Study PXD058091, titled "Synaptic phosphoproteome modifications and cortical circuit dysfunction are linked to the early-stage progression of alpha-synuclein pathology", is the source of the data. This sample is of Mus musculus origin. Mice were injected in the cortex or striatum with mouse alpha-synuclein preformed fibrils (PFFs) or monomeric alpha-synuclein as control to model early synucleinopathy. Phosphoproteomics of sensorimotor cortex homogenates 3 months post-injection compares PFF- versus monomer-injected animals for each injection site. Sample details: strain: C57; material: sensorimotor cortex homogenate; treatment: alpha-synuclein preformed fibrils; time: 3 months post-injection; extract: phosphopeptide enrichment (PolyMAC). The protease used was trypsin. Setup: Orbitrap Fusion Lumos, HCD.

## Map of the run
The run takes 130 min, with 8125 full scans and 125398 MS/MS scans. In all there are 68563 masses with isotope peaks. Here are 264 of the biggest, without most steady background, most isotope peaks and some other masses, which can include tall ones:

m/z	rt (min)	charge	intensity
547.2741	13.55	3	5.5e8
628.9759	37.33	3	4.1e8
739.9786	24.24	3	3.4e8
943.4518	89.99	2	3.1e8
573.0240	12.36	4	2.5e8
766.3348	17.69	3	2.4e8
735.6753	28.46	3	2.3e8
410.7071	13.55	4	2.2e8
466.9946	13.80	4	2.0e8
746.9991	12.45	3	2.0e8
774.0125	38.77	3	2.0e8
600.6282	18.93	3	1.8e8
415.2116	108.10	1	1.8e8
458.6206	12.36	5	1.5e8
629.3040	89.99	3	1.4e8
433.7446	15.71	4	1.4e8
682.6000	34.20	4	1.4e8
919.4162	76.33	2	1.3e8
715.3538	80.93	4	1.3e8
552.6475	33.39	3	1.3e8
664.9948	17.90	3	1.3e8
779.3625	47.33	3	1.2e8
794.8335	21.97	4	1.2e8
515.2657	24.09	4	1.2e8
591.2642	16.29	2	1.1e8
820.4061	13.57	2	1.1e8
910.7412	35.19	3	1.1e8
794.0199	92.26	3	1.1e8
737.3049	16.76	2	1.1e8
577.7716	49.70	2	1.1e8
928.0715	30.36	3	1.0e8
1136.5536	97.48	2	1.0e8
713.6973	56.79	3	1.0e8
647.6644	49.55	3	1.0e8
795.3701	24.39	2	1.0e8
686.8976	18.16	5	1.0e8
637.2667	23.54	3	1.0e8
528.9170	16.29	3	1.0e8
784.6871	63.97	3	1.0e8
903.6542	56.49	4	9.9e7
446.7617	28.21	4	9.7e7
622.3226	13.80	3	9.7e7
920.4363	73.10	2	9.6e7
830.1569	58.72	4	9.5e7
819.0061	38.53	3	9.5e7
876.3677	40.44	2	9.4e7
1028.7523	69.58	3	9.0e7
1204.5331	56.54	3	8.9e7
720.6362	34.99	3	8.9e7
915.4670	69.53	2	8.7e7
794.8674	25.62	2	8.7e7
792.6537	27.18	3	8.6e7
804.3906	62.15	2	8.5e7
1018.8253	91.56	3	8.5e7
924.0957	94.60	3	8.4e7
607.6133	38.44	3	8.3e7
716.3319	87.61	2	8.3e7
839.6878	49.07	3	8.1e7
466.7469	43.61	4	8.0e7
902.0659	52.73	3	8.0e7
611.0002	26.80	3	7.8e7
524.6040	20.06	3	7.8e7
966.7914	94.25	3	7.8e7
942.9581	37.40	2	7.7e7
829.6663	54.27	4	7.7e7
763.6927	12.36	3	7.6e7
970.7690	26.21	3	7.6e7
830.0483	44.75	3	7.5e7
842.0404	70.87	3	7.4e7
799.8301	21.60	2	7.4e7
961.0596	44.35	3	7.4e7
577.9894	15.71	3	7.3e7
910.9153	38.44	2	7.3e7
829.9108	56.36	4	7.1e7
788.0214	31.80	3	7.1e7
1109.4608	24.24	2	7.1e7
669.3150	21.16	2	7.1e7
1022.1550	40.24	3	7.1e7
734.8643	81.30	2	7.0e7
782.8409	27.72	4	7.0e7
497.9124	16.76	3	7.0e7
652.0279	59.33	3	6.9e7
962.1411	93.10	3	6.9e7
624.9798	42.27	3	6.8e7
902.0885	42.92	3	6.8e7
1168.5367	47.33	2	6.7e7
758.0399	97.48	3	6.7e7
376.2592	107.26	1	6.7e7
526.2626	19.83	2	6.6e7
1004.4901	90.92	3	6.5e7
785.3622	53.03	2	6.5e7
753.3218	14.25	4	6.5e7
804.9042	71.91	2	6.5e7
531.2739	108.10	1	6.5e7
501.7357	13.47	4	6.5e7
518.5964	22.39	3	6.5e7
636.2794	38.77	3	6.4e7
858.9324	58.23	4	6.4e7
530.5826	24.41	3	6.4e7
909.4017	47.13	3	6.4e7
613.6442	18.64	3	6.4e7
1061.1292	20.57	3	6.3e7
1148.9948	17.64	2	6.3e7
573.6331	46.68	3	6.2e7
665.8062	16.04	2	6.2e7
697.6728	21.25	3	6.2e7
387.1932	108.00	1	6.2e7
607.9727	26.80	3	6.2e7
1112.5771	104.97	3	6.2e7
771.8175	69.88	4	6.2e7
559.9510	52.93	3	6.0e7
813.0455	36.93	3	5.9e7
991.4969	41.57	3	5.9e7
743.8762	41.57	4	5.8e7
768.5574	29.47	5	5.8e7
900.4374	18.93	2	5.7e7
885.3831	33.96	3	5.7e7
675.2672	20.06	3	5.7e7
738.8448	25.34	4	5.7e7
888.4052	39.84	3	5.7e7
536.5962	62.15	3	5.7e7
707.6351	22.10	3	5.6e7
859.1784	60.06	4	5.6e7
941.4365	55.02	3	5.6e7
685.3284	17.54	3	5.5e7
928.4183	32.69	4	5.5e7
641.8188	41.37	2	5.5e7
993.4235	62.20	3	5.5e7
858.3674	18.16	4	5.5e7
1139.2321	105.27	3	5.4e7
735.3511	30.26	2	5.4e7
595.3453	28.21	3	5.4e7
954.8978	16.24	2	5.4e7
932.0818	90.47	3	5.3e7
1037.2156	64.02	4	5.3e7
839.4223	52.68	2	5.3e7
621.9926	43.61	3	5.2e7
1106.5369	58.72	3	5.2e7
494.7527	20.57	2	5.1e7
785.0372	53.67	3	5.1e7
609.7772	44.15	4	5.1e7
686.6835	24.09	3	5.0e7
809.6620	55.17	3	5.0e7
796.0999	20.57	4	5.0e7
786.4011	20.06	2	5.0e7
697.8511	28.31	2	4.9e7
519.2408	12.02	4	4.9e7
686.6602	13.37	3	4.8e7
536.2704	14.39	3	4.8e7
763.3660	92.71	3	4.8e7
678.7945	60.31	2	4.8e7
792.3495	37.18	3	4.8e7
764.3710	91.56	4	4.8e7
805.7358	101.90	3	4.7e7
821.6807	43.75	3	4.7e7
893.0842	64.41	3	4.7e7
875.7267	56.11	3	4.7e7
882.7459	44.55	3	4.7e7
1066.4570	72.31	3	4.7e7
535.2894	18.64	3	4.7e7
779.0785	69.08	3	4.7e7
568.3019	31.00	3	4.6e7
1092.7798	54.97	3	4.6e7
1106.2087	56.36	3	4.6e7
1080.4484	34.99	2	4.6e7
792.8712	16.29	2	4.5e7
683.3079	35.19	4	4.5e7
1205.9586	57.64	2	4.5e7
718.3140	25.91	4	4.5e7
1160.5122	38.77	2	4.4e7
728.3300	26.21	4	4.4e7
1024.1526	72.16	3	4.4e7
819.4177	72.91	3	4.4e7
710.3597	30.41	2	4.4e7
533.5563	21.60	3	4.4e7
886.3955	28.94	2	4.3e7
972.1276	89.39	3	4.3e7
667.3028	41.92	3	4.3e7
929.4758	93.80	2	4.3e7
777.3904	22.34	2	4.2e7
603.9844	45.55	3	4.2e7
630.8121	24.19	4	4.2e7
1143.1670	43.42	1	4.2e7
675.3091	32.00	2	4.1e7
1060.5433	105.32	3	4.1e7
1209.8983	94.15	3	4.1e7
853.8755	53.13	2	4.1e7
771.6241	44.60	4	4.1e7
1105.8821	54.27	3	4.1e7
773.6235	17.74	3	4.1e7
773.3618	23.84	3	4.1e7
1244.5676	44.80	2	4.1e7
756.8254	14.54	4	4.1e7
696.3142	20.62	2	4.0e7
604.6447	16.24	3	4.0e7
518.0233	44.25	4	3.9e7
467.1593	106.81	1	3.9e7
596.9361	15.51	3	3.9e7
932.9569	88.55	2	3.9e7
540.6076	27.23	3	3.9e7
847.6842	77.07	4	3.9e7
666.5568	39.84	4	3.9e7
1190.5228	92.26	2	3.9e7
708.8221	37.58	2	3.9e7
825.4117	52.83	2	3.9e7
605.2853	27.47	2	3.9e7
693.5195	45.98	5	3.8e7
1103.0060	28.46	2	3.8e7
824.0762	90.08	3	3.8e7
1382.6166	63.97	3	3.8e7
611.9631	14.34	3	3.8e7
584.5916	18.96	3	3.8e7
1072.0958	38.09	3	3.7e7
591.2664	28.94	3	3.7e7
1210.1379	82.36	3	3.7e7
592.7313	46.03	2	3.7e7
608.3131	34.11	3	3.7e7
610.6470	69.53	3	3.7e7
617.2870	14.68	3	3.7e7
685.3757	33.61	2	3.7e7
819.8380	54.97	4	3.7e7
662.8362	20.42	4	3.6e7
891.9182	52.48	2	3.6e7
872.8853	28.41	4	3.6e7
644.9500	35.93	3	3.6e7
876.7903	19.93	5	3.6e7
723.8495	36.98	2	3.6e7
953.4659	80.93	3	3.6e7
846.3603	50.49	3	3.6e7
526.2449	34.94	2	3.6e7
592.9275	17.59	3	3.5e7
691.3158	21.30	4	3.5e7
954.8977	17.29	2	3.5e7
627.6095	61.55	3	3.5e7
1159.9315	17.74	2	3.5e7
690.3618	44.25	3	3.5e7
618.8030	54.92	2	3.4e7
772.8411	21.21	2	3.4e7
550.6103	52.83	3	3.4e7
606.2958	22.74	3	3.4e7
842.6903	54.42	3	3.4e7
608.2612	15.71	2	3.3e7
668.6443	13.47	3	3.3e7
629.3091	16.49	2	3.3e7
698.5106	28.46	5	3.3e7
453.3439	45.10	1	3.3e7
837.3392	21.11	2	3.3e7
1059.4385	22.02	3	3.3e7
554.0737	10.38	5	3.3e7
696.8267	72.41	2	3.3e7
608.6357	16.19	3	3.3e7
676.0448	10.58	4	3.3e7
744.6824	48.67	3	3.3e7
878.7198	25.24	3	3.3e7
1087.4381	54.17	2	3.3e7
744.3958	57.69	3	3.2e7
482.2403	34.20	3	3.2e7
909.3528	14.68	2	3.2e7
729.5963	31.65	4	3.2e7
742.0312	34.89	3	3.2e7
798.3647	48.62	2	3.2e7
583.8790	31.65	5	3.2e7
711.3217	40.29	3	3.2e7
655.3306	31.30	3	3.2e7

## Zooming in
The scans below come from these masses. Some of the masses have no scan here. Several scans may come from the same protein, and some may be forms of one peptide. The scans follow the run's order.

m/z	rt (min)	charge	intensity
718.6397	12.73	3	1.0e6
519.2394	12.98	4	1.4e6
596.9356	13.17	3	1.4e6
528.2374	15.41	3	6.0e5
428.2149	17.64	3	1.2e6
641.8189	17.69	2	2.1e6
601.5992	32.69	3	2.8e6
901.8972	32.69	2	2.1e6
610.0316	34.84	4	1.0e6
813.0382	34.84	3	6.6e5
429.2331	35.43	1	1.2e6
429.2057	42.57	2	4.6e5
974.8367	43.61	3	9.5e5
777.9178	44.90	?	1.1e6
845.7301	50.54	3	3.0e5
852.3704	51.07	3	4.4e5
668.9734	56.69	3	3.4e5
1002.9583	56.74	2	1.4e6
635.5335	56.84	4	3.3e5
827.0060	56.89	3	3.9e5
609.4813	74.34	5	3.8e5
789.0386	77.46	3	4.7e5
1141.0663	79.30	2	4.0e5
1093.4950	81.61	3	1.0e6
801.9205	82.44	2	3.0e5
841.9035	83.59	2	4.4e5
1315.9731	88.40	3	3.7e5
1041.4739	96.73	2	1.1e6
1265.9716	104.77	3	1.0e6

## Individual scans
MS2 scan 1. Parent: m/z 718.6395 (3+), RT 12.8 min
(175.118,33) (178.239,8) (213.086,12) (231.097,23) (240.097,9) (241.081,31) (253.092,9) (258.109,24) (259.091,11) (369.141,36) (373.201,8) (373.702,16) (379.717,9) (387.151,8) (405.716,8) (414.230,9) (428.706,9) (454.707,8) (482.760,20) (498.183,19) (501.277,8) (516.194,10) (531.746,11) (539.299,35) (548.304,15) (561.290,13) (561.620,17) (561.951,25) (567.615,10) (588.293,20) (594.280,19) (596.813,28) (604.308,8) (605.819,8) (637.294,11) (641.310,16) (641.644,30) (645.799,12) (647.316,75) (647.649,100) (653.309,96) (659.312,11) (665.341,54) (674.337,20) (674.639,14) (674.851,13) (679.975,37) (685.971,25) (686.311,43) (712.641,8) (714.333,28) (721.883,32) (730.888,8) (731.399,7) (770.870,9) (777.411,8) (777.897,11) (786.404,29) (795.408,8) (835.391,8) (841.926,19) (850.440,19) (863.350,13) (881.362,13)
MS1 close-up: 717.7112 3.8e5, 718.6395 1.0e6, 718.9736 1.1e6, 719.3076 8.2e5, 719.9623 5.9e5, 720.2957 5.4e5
Assignment: EEQELHDIHS[+79.9663]TRS[+79.9663]KER (0.75); EEQELHDIHS[+79.9663]T[+79.9663]RSKER (0.20)
Source protein: Neuronal membrane glycoprotein M6-a (Gpm6a, P35802)
What each peak is for the first candidate:
686.311 → precursor-98^3+i
369.141 → b3-18
175.118 → y1
241.081 → b2-18
714.333 → y11-98^2
685.971 → precursor-98^3
231.097 → a2
588.293 → y9-98^2
498.183 → b4-18
863.350 → b7-18
881.362 → b7
645.799 → y10-98^2
531.746 → y8-98^2
259.091 → b2
516.194 → b4
428.706 → y6^2
770.870 → y12-98^2
379.717 → y6-98^2
387.151 → b3
712.641 → precursor-18^3
835.391 → y13-98^2
501.277 → y4-98

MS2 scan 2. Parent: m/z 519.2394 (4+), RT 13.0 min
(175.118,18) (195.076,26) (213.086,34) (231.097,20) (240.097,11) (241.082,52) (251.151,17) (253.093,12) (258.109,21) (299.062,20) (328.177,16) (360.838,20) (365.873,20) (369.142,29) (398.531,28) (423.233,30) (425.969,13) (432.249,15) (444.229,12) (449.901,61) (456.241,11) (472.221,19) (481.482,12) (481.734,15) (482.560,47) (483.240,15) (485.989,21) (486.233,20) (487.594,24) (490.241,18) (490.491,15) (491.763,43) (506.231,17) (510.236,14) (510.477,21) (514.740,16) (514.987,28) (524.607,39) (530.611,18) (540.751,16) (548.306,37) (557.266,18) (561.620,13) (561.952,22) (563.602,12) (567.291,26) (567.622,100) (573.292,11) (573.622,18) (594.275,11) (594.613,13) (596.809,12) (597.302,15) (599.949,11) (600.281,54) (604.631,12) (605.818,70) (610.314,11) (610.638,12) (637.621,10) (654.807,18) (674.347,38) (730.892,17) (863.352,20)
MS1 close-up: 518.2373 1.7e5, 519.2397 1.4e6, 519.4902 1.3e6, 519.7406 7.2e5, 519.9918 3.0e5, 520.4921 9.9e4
Assignment: EEQELHDIHSTRS[+79.9663]KER (0.50); EEQELHDIHS[+79.9663]TRSKER (0.30); EEQELHDIHST[+79.9663]RSKER (0.20)
Source protein: Neuronal membrane glycoprotein M6-a (Gpm6a, P35802)
What each peak is for the first candidate:
605.818 → y10-98^2
241.082 → b2-18
482.560 → y11^3
491.763 → y8-98^2
674.347 → y11-98^2
548.306 → y9-98^2
423.233 → y7-98^2
369.142 → b3-18
398.531 → y9^3
514.987 → precursor-17^4
258.109 → internal EQ
360.838 → y8^3
231.097 → a2
863.352 → b7-18
472.221 → y7^2
654.807 → y10^2
175.118 → y1
730.892 → y12-98^2
251.151 → internal LH
514.740 → precursor-18^4
540.751 → y8^2
597.302 → y9^2
253.093 → internal HD
240.097 → internal EQ-18

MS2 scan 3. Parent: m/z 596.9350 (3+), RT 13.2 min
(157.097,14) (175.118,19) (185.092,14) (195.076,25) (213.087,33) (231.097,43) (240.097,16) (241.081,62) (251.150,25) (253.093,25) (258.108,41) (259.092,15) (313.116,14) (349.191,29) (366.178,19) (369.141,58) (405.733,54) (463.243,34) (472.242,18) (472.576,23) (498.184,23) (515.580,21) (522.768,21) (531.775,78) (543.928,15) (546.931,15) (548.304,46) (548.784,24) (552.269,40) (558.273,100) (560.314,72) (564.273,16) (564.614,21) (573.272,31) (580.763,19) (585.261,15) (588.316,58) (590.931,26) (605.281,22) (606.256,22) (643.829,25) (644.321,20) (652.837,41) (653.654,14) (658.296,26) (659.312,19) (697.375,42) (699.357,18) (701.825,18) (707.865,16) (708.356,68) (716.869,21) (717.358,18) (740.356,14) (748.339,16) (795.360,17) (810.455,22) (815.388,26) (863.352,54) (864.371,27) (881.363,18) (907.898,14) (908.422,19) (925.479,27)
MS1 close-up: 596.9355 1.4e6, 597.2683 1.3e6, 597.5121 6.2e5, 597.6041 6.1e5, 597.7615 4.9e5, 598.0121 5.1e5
Assignment: EEQELHDIHSTRS[+79.9663]K (0.75); EEQELHDIHST[+79.9663]RSK (0.15); EEQELHDIHS[+79.9663]TRSK (0.10)
Source protein: Neuronal membrane glycoprotein M6-a (Gpm6a, P35802)
What each peak is for the first candidate:
531.775 → y9-98^2
560.314 → y5-98
241.081 → b2-18
588.316 → y10-98^2
369.141 → b3-18
863.352 → b7-18
405.733 → y7-98^2
231.097 → a2
697.375 → y6-98
652.837 → y11-98^2
258.108 → internal EQ
463.243 → y8-98^2
349.191 → y6-98^2
925.479 → y8-98
590.931 → precursor-18^3
658.296 → y5
253.093 → internal HD
251.150 → internal LH
498.184 → b4-18
810.455 → y7-98
716.869 → y12-98^2
580.763 → y9^2
366.178 → internal LHD
701.825 → y11^2
881.363 → b7
240.097 → internal EQ-18
564.273 → precursor-98^3
259.092 → b2

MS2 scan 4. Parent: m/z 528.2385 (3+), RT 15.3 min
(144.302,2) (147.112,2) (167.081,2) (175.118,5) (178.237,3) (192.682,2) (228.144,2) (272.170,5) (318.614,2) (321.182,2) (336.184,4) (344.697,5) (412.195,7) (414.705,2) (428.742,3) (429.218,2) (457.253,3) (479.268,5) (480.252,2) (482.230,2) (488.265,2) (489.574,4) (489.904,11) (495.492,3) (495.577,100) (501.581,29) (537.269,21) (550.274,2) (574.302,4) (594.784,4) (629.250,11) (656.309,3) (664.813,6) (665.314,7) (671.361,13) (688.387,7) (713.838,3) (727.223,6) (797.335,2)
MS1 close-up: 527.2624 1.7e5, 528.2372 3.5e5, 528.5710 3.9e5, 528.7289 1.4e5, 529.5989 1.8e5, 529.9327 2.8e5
Assignment: RAS[+79.9663]DC[+57.0215]GPAPYRPR (0.99)
Source protein: SH2 domain-containing protein 5 (Sh2d5, Q8JZW5)
What each peak is:
495.577 → precursor-98^3
537.269 → y9^2
671.361 → y5-17
629.250 → b6-98
412.195 → b4-98
688.387 → y5
665.314 → y12-98^2+i
727.223 → b6
664.813 → y12-98^2
175.118 → y1
272.170 → y2
344.697 → y5^2
594.784 → y10^2
574.302 → y4-17
336.184 → y5-17^2
428.742 → y7^2
457.253 → y8^2
228.144 → b2
797.335 → b8-98

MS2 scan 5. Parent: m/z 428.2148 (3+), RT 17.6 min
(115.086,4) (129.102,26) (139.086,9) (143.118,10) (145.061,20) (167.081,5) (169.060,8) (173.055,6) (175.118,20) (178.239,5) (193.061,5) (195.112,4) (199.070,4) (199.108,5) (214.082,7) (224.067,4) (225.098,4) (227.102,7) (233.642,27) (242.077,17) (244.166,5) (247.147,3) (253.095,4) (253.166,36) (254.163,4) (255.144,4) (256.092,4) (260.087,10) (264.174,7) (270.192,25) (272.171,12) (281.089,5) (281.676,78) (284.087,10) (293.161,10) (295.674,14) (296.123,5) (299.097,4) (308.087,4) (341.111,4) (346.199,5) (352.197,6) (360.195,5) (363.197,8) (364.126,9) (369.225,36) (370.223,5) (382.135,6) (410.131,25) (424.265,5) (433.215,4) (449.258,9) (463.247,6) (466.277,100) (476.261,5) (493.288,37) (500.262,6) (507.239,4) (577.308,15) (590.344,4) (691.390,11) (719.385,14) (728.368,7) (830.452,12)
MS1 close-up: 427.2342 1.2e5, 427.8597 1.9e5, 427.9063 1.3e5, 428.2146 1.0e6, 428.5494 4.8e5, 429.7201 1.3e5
Assignment: LRPGS[+79.9663]PEPPPR (0.99)
Source protein: Dendrin (Ddn, Q80TS7)
What each peak is:
466.277 → y4
493.288 → b5-98
253.166 → b2-17
369.225 → y3
233.642 → y4^2
270.192 → b2
175.118 → y1
577.308 → y5-18
295.674 → b6-98^2
719.385 → b7-98
272.171 → y2
227.102 → internal PE
352.197 → y3-17
360.195 → b7-98^2
424.265 → b4
199.108 → internal PE-28
590.344 → b6-98
255.144 → y2-17
195.112 → internal PP
247.147 → b5-98^2

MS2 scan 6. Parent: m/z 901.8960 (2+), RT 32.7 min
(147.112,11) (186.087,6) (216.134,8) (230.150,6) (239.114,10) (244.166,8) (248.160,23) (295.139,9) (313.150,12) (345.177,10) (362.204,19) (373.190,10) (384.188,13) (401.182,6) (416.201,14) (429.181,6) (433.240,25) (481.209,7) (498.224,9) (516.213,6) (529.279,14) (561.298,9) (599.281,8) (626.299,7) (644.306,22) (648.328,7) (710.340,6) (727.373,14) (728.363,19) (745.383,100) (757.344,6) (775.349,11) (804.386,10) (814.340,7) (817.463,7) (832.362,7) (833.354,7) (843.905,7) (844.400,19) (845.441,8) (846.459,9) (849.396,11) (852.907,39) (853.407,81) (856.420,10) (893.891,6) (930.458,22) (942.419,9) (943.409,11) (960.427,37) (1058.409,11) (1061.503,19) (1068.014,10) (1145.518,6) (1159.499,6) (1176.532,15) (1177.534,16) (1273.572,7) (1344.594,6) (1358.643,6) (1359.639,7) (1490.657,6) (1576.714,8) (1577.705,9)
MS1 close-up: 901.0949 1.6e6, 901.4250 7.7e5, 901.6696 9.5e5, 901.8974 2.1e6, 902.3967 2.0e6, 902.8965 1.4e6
Assignment: KSMS[+79.9663]LDMGQPSQANTK (0.95)
Source protein: Neurofibromin (Nf1, Q04690)
What each peak is:
745.383 → y7
852.907 → precursor-98^2
960.427 → b9-98
433.240 → y4
248.160 → y2
644.306 → b6-98
930.458 → y9
1061.503 → y10
362.204 → y3
728.363 → y7-17
1177.534 → y11+i
1176.532 → y11
529.279 → b5-98
727.373 → y7-18
384.188 → internal PSQA
313.150 → internal QPS
1058.409 → b9
775.349 → b7-98
147.112 → y1
345.177 → y3-17
856.420 → y8-17
295.139 → internal QPS-18
1577.705 → y15-98+i
561.298 → y5
216.134 → b2
1576.714 → y15-98
599.281 → internal PSQANT
832.362 → b8-98
1359.639 → y13-98+i
648.328 → y6
1159.499 → y11-17
1358.643 → y13-98
186.087 → internal GQ
230.150 → y2-18

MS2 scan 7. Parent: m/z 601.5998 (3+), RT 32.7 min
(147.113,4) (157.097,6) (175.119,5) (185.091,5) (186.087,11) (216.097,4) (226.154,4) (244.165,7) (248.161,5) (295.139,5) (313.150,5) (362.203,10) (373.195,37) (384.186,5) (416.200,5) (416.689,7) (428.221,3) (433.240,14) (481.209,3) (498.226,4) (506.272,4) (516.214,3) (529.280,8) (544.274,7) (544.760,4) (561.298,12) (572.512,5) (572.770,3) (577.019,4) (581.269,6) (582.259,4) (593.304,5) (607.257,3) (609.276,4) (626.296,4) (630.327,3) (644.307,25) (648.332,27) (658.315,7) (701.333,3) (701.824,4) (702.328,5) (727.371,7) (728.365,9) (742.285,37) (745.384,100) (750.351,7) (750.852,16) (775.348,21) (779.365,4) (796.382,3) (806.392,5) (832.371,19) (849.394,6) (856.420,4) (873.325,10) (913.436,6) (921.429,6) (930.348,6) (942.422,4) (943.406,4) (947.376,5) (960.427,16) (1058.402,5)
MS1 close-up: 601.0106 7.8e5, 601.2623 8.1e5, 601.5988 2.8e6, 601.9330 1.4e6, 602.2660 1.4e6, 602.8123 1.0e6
The same neutral mass as scan 6, at another charge and at about the same time. Recurring here: that scan's b9, y1, y2, y3, y4, y5, y6 and y7.
Assignment: KSMS[+79.9663]LDMGQPSQANTK (0.60); KS[+79.9663]MSLDMGQPSQANTK (0.40)
Source protein: Neurofibromin (Nf1, Q04690)
What each peak is for the first candidate:
745.384 → y7
373.195 → y7^2
742.285 → b6
648.332 → y6
644.307 → b6-98
775.348 → b7-98
832.371 → b8-98
960.427 → b9-98
433.240 → y4
561.298 → y5
186.087 → internal GQ
873.325 → b7
362.203 → y3
529.280 → b5-98
727.371 → y7-18
416.689 → b8-98^2
544.274 → y5-17
913.436 → y9-17
157.097 → internal PS-28
930.348 → b8
185.091 → internal PS
384.186 → internal PSQA
416.200 → b4-98
295.139 → internal QPS-18
1058.402 → b9
313.150 → internal QPS
248.161 → y2
147.113 → y1
856.420 → y8-17
216.097 → internal SQ
428.221 → y8-18^2

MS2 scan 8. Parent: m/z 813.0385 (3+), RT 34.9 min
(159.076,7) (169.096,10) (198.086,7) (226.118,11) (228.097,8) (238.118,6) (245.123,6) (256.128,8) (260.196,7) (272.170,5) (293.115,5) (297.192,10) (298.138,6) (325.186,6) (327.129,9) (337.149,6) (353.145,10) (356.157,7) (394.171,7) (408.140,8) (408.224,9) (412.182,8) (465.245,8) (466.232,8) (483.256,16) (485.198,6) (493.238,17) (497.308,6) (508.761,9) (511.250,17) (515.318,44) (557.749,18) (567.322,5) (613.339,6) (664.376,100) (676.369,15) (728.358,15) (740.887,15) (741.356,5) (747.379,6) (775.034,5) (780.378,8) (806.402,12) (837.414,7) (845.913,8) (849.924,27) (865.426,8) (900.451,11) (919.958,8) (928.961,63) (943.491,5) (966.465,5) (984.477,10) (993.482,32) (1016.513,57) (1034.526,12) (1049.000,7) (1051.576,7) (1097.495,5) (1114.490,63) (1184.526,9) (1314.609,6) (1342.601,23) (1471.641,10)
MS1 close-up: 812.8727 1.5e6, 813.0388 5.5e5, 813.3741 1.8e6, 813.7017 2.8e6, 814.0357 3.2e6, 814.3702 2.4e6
Assignment: YEDIKS[+79.9663]KEEQELHDIHSTR (0.90)
Source protein: Neuronal membrane glycoprotein M6-a (Gpm6a, P35802)
What each peak is:
728.358 → y6
780.378 → precursor-98^3
865.426 → y7
845.913 → y14-98^2
408.140 → b3
613.339 → y5
293.115 → b2

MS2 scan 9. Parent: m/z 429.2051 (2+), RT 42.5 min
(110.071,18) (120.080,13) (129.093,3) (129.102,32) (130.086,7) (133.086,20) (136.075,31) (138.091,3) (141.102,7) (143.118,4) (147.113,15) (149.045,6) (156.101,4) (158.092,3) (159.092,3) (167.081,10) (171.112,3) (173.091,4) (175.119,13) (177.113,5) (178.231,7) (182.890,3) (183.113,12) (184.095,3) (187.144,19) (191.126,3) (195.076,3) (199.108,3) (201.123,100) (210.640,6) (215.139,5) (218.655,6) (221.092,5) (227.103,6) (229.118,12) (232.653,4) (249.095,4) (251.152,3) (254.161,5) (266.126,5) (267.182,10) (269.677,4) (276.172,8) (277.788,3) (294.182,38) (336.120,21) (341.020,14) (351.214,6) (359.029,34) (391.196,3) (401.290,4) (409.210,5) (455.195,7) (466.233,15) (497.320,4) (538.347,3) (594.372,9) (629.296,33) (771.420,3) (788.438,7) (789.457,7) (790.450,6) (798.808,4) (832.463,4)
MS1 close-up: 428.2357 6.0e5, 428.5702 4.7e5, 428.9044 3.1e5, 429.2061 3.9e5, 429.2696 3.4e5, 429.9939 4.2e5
Assignment: DLYGDFK (0.90)
Source protein: Neuronal membrane glycoprotein M6-a (Gpm6a, P35802)
What each peak is:
201.123 → a2
294.182 → y2
629.296 → y5
129.102 → y1-18
136.075 → Imm-Y
336.120 → internal YGD
466.233 → y4
147.113 → y1
120.080 → Imm-F
229.118 → b2
276.172 → y2-18
130.086 → y1-17
221.092 → internal YG
409.210 → y3
391.196 → y3-18

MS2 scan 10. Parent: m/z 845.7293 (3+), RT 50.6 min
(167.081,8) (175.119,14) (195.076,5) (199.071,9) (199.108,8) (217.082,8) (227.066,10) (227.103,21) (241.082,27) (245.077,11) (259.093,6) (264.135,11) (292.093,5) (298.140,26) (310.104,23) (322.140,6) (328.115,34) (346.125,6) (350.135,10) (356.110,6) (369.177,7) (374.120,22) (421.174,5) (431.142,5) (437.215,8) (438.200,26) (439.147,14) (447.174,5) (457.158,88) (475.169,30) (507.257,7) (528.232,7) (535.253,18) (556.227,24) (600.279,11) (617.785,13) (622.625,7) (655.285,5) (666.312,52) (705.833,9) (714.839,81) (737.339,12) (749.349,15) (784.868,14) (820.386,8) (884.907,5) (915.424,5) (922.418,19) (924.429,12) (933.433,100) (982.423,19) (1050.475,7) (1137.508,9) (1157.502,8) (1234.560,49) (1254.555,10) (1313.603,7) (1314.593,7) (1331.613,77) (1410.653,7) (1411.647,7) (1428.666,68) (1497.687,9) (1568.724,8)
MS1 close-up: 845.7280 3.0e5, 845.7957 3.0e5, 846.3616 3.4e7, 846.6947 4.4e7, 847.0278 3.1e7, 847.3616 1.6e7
Assignment: not identified

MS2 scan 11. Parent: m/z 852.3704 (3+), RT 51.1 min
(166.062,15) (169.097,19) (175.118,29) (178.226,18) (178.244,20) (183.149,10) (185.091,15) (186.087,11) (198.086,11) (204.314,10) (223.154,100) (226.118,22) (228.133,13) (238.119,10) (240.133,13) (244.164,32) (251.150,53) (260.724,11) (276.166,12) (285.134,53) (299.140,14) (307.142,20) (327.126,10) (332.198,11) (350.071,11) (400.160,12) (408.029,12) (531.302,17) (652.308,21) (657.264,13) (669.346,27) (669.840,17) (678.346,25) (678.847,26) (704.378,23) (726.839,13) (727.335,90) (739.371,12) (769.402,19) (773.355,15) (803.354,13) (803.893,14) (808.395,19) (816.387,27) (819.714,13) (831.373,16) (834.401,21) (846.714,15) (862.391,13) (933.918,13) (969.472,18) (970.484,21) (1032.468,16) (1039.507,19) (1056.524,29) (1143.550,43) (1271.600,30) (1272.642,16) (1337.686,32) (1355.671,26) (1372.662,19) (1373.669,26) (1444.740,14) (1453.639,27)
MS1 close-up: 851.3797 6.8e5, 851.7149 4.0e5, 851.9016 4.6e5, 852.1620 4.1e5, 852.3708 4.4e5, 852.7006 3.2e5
Assignment: FHDTSS[+79.9663]PLM[+15.9949]ATQSSAETHWAVR (0.65); FHDTS[+79.9663]SPLM[+15.9949]ATQSSAETHWAVR (0.20); FHDT[+79.9663]SSPLM[+15.9949]ATQSSAETHWAVR (0.10)
Source protein: Epidermal growth factor receptor substrate 15-like 1 (Eps15l1, Q60902)
What each peak is for the first candidate:
285.134 → b2
1143.550 → y10
1271.600 → y11
1056.524 → y9
175.118 → y1
1373.669 → y12+i
1039.507 → y9-17
769.402 → y6
1372.662 → y12
969.472 → y8
531.302 → y4
657.264 → b6-98
819.714 → precursor-98^3
400.160 → b3

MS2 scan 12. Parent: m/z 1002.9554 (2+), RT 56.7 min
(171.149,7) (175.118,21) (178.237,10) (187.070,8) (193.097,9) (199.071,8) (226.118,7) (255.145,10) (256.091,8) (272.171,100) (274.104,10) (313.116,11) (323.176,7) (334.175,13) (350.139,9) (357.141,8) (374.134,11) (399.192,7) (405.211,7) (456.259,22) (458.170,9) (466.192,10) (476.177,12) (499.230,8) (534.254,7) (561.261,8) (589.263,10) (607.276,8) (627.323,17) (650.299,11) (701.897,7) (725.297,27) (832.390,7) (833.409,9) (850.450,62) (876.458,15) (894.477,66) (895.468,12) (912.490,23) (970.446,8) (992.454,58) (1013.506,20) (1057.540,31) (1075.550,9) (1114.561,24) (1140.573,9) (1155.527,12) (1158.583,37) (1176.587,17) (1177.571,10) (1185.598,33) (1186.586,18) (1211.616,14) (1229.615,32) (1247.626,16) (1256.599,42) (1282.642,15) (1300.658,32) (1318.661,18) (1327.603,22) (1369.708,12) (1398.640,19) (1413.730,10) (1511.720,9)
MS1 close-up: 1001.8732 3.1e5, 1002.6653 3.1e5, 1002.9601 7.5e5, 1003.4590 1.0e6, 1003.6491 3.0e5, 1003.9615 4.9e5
Assignment: GSEGYLAATYPAVGQTS[+79.9663]PR (0.95)
Source protein: Neurofibromin (Nf1, Q04690)
What each peak is:
272.171 → y2
894.477 → y9-98
992.454 → y9
1158.583 → y11-98
1229.615 → y12-98
1300.658 → y13-98
1057.540 → y10-98
725.297 → y6
1327.603 → y12
175.118 → y1
1398.640 → y13
627.323 → y6-98
334.175 → internal GYL
1155.527 → y10
476.177 → b5-18
313.116 → b4-18
274.104 → b3
589.263 → b6-18
255.145 → y2-17
1511.720 → y14
607.276 → b6
187.070 → internal EG
256.091 → b3-18
832.390 → b9-18
405.211 → internal GYLA

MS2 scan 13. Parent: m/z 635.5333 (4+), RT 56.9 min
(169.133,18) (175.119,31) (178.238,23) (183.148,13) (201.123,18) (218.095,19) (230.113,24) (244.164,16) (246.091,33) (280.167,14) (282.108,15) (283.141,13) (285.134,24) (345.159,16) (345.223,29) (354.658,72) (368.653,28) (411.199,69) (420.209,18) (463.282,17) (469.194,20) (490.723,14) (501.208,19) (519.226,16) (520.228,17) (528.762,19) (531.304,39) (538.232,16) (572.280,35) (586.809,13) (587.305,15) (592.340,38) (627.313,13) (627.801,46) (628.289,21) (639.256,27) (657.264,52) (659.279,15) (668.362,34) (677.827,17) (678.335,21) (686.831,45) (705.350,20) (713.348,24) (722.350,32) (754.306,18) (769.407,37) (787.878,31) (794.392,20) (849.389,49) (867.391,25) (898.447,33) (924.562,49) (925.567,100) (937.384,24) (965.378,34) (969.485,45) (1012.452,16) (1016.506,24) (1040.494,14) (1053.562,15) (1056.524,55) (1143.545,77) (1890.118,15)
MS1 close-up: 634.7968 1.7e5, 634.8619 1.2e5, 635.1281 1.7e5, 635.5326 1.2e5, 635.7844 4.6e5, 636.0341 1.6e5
Assignment: FHDTSS[+79.9663]PLMATQSSAETHWAVR (0.75); FHDTS[+79.9663]SPLMATQSSAETHWAVR (0.20)
Source protein: Epidermal growth factor receptor substrate 15-like 1 (Eps15l1, Q60902)
What each peak is for the first candidate:
1143.545 → y10
1056.524 → y9
657.264 → b6-98
627.801 → y11-17^2
686.831 → y12^2
969.485 → y8
531.304 → y4
769.407 → y6
572.280 → y10^2
668.362 → y5
965.378 → b8
898.447 → y7
722.350 → y13^2
175.119 → y1
787.878 → y14^2
345.223 → y3
867.391 → b8-98
713.348 → y13-18^2
937.384 → a8
230.113 → internal TQ
285.134 → b2
678.335 → y12-18^2+i
528.762 → y9^2
501.208 → b4
754.306 → b7-98
677.827 → y12-18^2

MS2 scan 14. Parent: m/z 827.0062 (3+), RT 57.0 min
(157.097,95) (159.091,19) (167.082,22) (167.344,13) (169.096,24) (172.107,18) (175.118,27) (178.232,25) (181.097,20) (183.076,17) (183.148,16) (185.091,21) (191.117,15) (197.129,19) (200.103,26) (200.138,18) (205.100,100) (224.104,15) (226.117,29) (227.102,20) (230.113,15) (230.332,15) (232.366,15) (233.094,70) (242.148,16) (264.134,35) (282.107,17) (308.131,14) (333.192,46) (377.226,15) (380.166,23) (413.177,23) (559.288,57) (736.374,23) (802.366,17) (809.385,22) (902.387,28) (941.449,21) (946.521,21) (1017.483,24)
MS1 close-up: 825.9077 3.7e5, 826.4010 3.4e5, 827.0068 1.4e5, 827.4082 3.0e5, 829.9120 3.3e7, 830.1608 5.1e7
Assignment: TMFAQVES[+79.9663]DDEESKNEPEWK (0.65); TMFAQVESDDEES[+79.9663]KNEPEWK (0.25)
Source protein: WD repeat-containing protein 70 (Wdr70, Q3TWF6)
What each peak is for the first candidate:
205.100 → a2
233.094 → b2
559.288 → y4
333.192 → y2
1017.483 → y8
413.177 → internal PEW
380.166 → b3
159.091 → Imm-W
802.366 → y6

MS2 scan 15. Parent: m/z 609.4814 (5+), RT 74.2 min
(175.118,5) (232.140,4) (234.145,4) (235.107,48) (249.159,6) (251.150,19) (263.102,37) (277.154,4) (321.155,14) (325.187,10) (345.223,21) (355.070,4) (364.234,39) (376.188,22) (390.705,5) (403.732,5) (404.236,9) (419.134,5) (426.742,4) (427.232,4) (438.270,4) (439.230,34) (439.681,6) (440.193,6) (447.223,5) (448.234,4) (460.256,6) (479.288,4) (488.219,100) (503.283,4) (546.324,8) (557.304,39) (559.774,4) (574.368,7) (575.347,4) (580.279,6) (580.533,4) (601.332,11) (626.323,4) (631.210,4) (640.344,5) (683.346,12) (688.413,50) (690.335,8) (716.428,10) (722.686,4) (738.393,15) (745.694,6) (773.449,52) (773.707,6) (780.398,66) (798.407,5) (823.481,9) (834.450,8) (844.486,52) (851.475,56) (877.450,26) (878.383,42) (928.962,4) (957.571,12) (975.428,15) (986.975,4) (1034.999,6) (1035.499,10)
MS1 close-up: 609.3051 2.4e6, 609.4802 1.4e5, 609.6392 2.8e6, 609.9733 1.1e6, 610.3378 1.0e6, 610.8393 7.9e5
Assignment: DFY[+79.9663]LATSPPDSFLDDHHLTRPHPER (0.40); DFYLATS[+79.9663]PPDSFLDDHHLTRPHPER (0.35); DFYLAT[+79.9663]SPPDSFLDDHHLTRPHPER (0.15)
Source protein: 5'-AMP-activated protein kinase catalytic subunit alpha-1 (Prkaa1, Q5EG47)
What each peak is for the first candidate:
235.107 → a2
263.102 → b2
1035.499 → y17^2+i
690.335 → y17^3
1034.999 → y17^2
640.344 → y10^2
175.118 → y1
928.962 → y15^2
722.686 → y18^3
503.283 → y8^2
427.232 → y10^3
Likely interfering peptide: DFLAGGIAAAVSK/2 at m/z 610.34, with y2 234.145, b3 376.188, b4 447.223, y6 546.324, y8 716.428, y9 773.449, y10 844.486, y11 957.571

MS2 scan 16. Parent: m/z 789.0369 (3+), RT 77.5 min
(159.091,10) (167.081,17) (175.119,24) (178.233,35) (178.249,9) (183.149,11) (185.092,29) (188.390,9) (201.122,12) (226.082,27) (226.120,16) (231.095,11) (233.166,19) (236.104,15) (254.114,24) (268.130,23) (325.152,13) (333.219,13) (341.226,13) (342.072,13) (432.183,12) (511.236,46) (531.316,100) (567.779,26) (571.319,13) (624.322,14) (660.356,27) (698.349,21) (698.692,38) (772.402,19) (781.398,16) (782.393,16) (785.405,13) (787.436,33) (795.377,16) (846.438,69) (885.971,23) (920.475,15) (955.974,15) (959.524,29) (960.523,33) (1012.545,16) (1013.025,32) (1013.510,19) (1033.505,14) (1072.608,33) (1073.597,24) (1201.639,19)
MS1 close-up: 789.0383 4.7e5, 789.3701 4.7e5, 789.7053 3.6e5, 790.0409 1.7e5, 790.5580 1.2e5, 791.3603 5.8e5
Assignment: SSS[+79.9663]PSASLTEHELLWEPTSVK (0.50); S[+79.9663]SSPSASLTEHELLWEPTSVK (0.15); SS[+79.9663]SPSASLTEHELLWEPTSVK (0.10); SSSPS[+79.9663]ASLTEHELLWEPTSVK (0.05)
Source protein: Nuclear receptor binding SET domain protein 2 (Nsd2, D3Z3E0)
What each peak is for the first candidate:
531.316 → y5
846.438 → y7
1072.608 → y9
960.523 → y8+i
959.524 → y8
660.356 → y6
1201.639 → y10
920.475 → y16^2
342.072 → b3
333.219 → y3
159.091 → Imm-W

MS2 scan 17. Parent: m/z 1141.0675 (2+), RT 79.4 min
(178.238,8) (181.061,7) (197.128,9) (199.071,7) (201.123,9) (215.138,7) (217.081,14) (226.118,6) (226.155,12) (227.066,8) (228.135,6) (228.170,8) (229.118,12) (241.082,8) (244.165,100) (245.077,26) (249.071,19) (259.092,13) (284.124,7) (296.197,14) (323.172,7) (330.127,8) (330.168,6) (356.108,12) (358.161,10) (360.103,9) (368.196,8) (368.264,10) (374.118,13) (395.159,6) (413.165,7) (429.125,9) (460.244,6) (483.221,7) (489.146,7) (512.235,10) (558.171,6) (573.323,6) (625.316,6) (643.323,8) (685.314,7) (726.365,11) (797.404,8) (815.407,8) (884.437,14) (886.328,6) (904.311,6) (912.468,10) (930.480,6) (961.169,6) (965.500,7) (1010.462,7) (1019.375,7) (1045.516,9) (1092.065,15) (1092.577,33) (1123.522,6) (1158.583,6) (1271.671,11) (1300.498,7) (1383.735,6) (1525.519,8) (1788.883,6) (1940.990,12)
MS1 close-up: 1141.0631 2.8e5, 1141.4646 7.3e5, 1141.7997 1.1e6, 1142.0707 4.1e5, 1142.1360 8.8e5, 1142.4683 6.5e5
Assignment: KVS[+79.9663]VSESNVLLDEEVLTDPK (0.35); KVSVS[+79.9663]ESNVLLDEEVLTDPK (0.30); KVSVSES[+79.9663]NVLLDEEVLTDPK (0.25)
Source protein: Neurofibromin (Nf1, Q04690)
What each peak is for the first candidate:
244.165 → y2
1092.577 → precursor-98^2+i
1092.065 → precursor-98^2
374.118 → internal DEE
226.155 → y2-18
356.108 → internal DEE-18
1271.671 → y11
912.468 → b9-98
358.161 → internal LDE
1045.516 → y9
228.170 → b2
1010.462 → b9
460.244 → y4
573.323 → y5
1123.522 → b10
1158.583 → y10
330.168 → internal LTD
930.480 → y8

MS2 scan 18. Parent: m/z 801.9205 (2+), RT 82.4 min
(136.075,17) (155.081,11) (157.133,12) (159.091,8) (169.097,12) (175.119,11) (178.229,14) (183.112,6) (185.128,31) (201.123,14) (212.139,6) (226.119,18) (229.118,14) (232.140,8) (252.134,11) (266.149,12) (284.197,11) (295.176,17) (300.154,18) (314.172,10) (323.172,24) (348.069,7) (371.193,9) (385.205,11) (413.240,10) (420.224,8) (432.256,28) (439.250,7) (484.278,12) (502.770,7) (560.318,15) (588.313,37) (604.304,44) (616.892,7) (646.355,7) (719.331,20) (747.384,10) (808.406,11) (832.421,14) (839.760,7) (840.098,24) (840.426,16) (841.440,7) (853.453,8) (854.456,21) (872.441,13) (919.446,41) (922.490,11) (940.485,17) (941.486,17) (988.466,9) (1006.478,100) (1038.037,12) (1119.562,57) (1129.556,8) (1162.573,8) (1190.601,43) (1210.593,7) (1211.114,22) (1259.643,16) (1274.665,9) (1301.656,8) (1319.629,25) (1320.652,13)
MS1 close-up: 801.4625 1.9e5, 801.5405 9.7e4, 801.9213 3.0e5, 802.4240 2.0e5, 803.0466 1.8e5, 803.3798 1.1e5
Assignment: LAVEALSSLDGDLSGR (0.99)
Source protein: Creatine kinase B-type (Ckb, Q04447)
What each peak is:
1006.478 → y10
1119.562 → y11
604.304 → y6
1190.601 → y12
919.446 → y9
185.128 → b2
432.256 → y4
719.331 → y7
300.154 → internal AVE
832.421 → y8
201.123 → internal LS
229.118 → internal VE
157.133 → a2
484.278 → b5
284.197 → b3
175.119 → y1
314.172 → internal EAL
413.240 → b4
371.193 → internal AVEA
988.466 → y10-18
232.140 → y2
183.112 → internal LS-18

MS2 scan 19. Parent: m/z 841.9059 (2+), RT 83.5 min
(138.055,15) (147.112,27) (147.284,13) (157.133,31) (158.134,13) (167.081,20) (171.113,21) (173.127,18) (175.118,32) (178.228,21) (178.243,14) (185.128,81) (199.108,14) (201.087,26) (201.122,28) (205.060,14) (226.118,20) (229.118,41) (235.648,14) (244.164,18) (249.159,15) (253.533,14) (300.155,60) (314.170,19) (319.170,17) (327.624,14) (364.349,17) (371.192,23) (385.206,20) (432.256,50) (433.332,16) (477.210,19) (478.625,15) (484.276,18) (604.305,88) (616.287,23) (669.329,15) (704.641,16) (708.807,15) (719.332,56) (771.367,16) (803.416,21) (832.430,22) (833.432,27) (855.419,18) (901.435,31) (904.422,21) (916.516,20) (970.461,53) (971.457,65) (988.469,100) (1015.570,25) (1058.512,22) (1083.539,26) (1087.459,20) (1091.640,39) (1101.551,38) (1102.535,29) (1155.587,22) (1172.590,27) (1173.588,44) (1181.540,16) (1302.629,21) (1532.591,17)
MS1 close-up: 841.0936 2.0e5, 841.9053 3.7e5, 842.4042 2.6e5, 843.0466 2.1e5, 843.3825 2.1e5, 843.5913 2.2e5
Compared with scan 18, the neutral mass is about 79.97 Da heavier. The peaks in common include scan 18's b2, b5, y1, y4, y6 and y7.
Assignment: LAVEALSS[+79.9663]LDGDLSGR (0.90); LAVEALS[+79.9663]SLDGDLSGR (0.10)
Source protein: Creatine kinase B-type (Ckb, Q04447)
What each peak is for the first candidate:
988.469 → y10-98
604.305 → y6
185.128 → b2
300.155 → internal AVE
719.332 → y7
432.256 → y4
1101.551 → y11-98
175.118 → y1
901.435 → y9-98
157.133 → a2
1172.590 → y12-98
371.192 → internal AVEA
314.170 → internal EAL
484.276 → b5
319.170 → y3

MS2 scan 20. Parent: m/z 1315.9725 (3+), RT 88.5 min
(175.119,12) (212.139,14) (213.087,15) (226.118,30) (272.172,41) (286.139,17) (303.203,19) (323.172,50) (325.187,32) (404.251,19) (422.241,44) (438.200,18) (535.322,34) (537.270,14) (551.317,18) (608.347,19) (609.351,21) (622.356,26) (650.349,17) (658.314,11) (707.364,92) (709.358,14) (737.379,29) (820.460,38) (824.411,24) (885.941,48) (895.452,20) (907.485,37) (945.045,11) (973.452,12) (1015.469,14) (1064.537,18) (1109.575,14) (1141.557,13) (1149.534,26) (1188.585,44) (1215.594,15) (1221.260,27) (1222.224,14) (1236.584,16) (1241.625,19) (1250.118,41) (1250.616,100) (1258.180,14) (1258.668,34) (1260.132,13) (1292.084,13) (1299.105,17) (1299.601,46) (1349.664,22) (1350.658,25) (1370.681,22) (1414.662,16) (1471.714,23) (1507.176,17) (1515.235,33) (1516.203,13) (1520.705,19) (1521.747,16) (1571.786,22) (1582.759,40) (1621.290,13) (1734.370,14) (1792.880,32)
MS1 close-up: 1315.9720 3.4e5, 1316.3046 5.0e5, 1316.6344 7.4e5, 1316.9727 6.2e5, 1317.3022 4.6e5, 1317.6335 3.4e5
Assignment: GIDPPQVLSPDMVPPSERGT[+79.9663]PIPDSSSTLASGEFTGVK (0.55); GIDPPQVLSPDMVPPS[+79.9663]ERGTPIPDSSSTLASGEFTGVK (0.30)
Source protein: Epidermal growth factor receptor substrate 15-like 1 (Eps15l1, Q60902)
What each peak is for the first candidate:
1250.616 → b12
707.364 → b7
323.172 → internal PPQ
1299.601 → y25^2+i
422.241 → internal PPQV
1250.118 → y25-98^2
1582.759 → y16
820.460 → b8
907.485 → b9
535.322 → internal PPQVL
1792.880 → y18
325.187 → internal PQV
737.379 → y7
1149.534 → y22-18^2
622.356 → internal PPQVLS
1350.658 → b13+i
824.411 → y8
1370.681 → y14
1349.664 → b13
895.452 → y9
303.203 → y3
404.251 → y4
551.317 → y5
438.200 → internal DPPQ
1299.105 → y25^2
286.139 → b3
1109.575 → y11

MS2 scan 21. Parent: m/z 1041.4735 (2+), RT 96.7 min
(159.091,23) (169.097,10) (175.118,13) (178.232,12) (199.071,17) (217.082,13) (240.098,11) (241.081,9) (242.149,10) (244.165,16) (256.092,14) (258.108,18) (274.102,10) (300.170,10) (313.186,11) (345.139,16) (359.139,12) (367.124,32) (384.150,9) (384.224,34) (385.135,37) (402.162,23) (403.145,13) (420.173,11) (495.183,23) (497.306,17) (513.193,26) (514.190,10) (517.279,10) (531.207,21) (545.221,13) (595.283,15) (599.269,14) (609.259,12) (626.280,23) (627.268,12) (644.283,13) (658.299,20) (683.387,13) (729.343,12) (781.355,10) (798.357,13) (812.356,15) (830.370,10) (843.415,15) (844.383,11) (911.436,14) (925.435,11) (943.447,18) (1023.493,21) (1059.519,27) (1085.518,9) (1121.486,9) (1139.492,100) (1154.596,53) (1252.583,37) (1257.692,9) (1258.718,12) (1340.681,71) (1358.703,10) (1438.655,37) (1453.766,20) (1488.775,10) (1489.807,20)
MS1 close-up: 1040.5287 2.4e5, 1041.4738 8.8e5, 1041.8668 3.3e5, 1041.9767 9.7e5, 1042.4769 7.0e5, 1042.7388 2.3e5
Assignment: EGSEQIWLPTC[+57.0215]WLAS[+79.9663]PK (0.98)
Source protein: Dendrin (Ddn, Q80TS7)
What each peak is:
1139.492 → y9
1340.681 → y11-98
1154.596 → y10-98
385.135 → b4-18
1252.583 → y10
1438.655 → y11
384.224 → y4-98
513.193 → b5-18
159.091 → Imm-W
402.162 → internal GSEQ
626.280 → b6-18
531.207 → b5
1453.766 → y12-98
658.299 → internal PTC[+57.0215]WL
943.447 → b8
258.108 → internal EQ
497.306 → y5-98
199.071 → internal SE-18
345.139 → internal SEQ
244.165 → y2
843.415 → y7-98
595.283 → y5
812.356 → b7-18
256.092 → b3-18
644.283 → b6
683.387 → y6-98
217.082 → internal SE
403.145 → b4
359.139 → internal PTC[+57.0215]
627.268 → b6-17
240.098 → internal EQ-18
313.186 → y3-98
925.435 → b8-18
242.149 → internal QI
781.355 → y6
274.102 → b3
830.370 → b7
300.170 → internal IW
1121.486 → y9-18

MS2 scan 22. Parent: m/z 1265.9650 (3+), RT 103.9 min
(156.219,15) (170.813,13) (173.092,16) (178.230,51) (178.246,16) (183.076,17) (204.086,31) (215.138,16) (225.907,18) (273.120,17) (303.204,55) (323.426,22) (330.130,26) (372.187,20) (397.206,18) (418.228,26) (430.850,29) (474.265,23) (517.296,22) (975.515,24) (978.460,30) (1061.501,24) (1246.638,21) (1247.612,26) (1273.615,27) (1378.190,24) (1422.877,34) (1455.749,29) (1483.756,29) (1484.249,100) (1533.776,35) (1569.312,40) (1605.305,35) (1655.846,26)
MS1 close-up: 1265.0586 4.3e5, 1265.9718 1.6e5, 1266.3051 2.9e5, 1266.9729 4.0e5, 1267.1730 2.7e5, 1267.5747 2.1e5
Assignment: GTGGVDTAAVGGVFDVSNADRLGFSEVELVQ[+0.9840]MVVDGVK (0.75); GTGGVDTAAVGGVFDVSN[+0.9840]ADRLGFSEVELVQMVVDGVK (0.10)
Source protein: Creatine kinase B-type (Ckb, Q04447)
What each peak is for the first candidate:
1484.249 → y28^2
303.204 → y3
1569.312 → y30^2
1533.776 → y29^2
1455.749 → y27^2
418.228 → y4
975.515 → y9
517.296 → y5
1246.638 → y23^2
372.187 → b5
273.120 → b4
173.092 → internal TA

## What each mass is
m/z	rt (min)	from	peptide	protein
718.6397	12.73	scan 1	EEQELHDIHS[+79.9663]TRS[+79.9663]KER (site uncertain)	Gpm6a
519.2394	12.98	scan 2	EEQELHDIHSTRS[+79.9663]KER (site uncertain)	Gpm6a
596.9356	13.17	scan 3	EEQELHDIHSTRS[+79.9663]K (site uncertain)	Gpm6a
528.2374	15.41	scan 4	RAS[+79.9663]DC[+57.0215]GPAPYRPR	Sh2d5
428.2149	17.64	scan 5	LRPGS[+79.9663]PEPPPR	Ddn
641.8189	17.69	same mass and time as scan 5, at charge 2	LRPGS[+79.9663]PEPPPR	Ddn
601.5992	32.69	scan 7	KSMS[+79.9663]LDMGQPSQANTK (site uncertain)	Nf1
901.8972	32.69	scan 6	KSMS[+79.9663]LDMGQPSQANTK	Nf1
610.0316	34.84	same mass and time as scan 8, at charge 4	YEDIKS[+79.9663]KEEQELHDIHSTR	Gpm6a
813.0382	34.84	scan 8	YEDIKS[+79.9663]KEEQELHDIHSTR	Gpm6a
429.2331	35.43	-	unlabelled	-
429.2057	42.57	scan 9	DLYGDFK	Gpm6a
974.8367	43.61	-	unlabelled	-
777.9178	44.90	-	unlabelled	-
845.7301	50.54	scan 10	unlabelled	-
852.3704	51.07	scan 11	FHDTSS[+79.9663]PLM[+15.9949]ATQSSAETHWAVR (site uncertain)	Eps15l1
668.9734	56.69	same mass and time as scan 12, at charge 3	GSEGYLAATYPAVGQTS[+79.9663]PR	Nf1
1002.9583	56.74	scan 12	GSEGYLAATYPAVGQTS[+79.9663]PR	Nf1
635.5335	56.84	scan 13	FHDTSS[+79.9663]PLMATQSSAETHWAVR (site uncertain)	Eps15l1
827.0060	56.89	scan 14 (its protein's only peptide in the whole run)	TMFAQVES[+79.9663]DDEESKNEPEWK (site uncertain)	Wdr70 (rests on one peptide)
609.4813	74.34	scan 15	DFY[+79.9663]LATSPPDSFLDDHHLTRPHPER (site uncertain)	Prkaa1
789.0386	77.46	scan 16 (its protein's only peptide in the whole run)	SSS[+79.9663]PSASLTEHELLWEPTSVK (site uncertain)	Nsd2 (rests on one peptide)
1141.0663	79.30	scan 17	KVS[+79.9663]VSESNVLLDEEVLTDPK (site uncertain)	Nf1
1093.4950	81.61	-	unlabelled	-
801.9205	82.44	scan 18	LAVEALSSLDGDLSGR	Ckb
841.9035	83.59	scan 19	LAVEALSS[+79.9663]LDGDLSGR (site uncertain)	Ckb
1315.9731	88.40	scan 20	GIDPPQVLSPDMVPPSERGT[+79.9663]PIPDSSSTLASGEFTGVK (site uncertain)	Eps15l1
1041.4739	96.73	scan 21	EGSEQIWLPTC[+57.0215]WLAS[+79.9663]PK	Ddn
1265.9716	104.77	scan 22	GTGGVDTAAVGGVFDVSNADRLGFSEVELVQ[+0.9840]MVVDGVK (site uncertain)	Ckb

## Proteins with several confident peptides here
- Scans 1, 2, 3, 8 and 9: 4 peptides of Neuronal membrane glycoprotein M6-a (Gpm6a, P35802). These scans cover residues 112-118 and 251-273 of its 278 residues.
- Scans 5 and 21: 2 peptides of Dendrin (Ddn, Q80TS7). These scans cover residues 73-83 and 374-390 of its 710 residues.
- Scans 6, 7, 12 and 17: 3 peptides of Neurofibromin (Nf1, Q04690). These scans cover residues 2501-2519, 2522-2537 and 2597-2616 of its 2841 residues.
- Scans 11, 13 and 20: 2 peptides of Epidermal growth factor receptor substrate 15-like 1 (Eps15l1, Q60902). These scans cover residues 103-124 and 345-382 of its 907 residues.
- Scans 18, 19 and 22: 2 peptides of Creatine kinase B-type (Ckb, Q04447). These scans cover residues 157-172 and 321-358 of its 381 residues.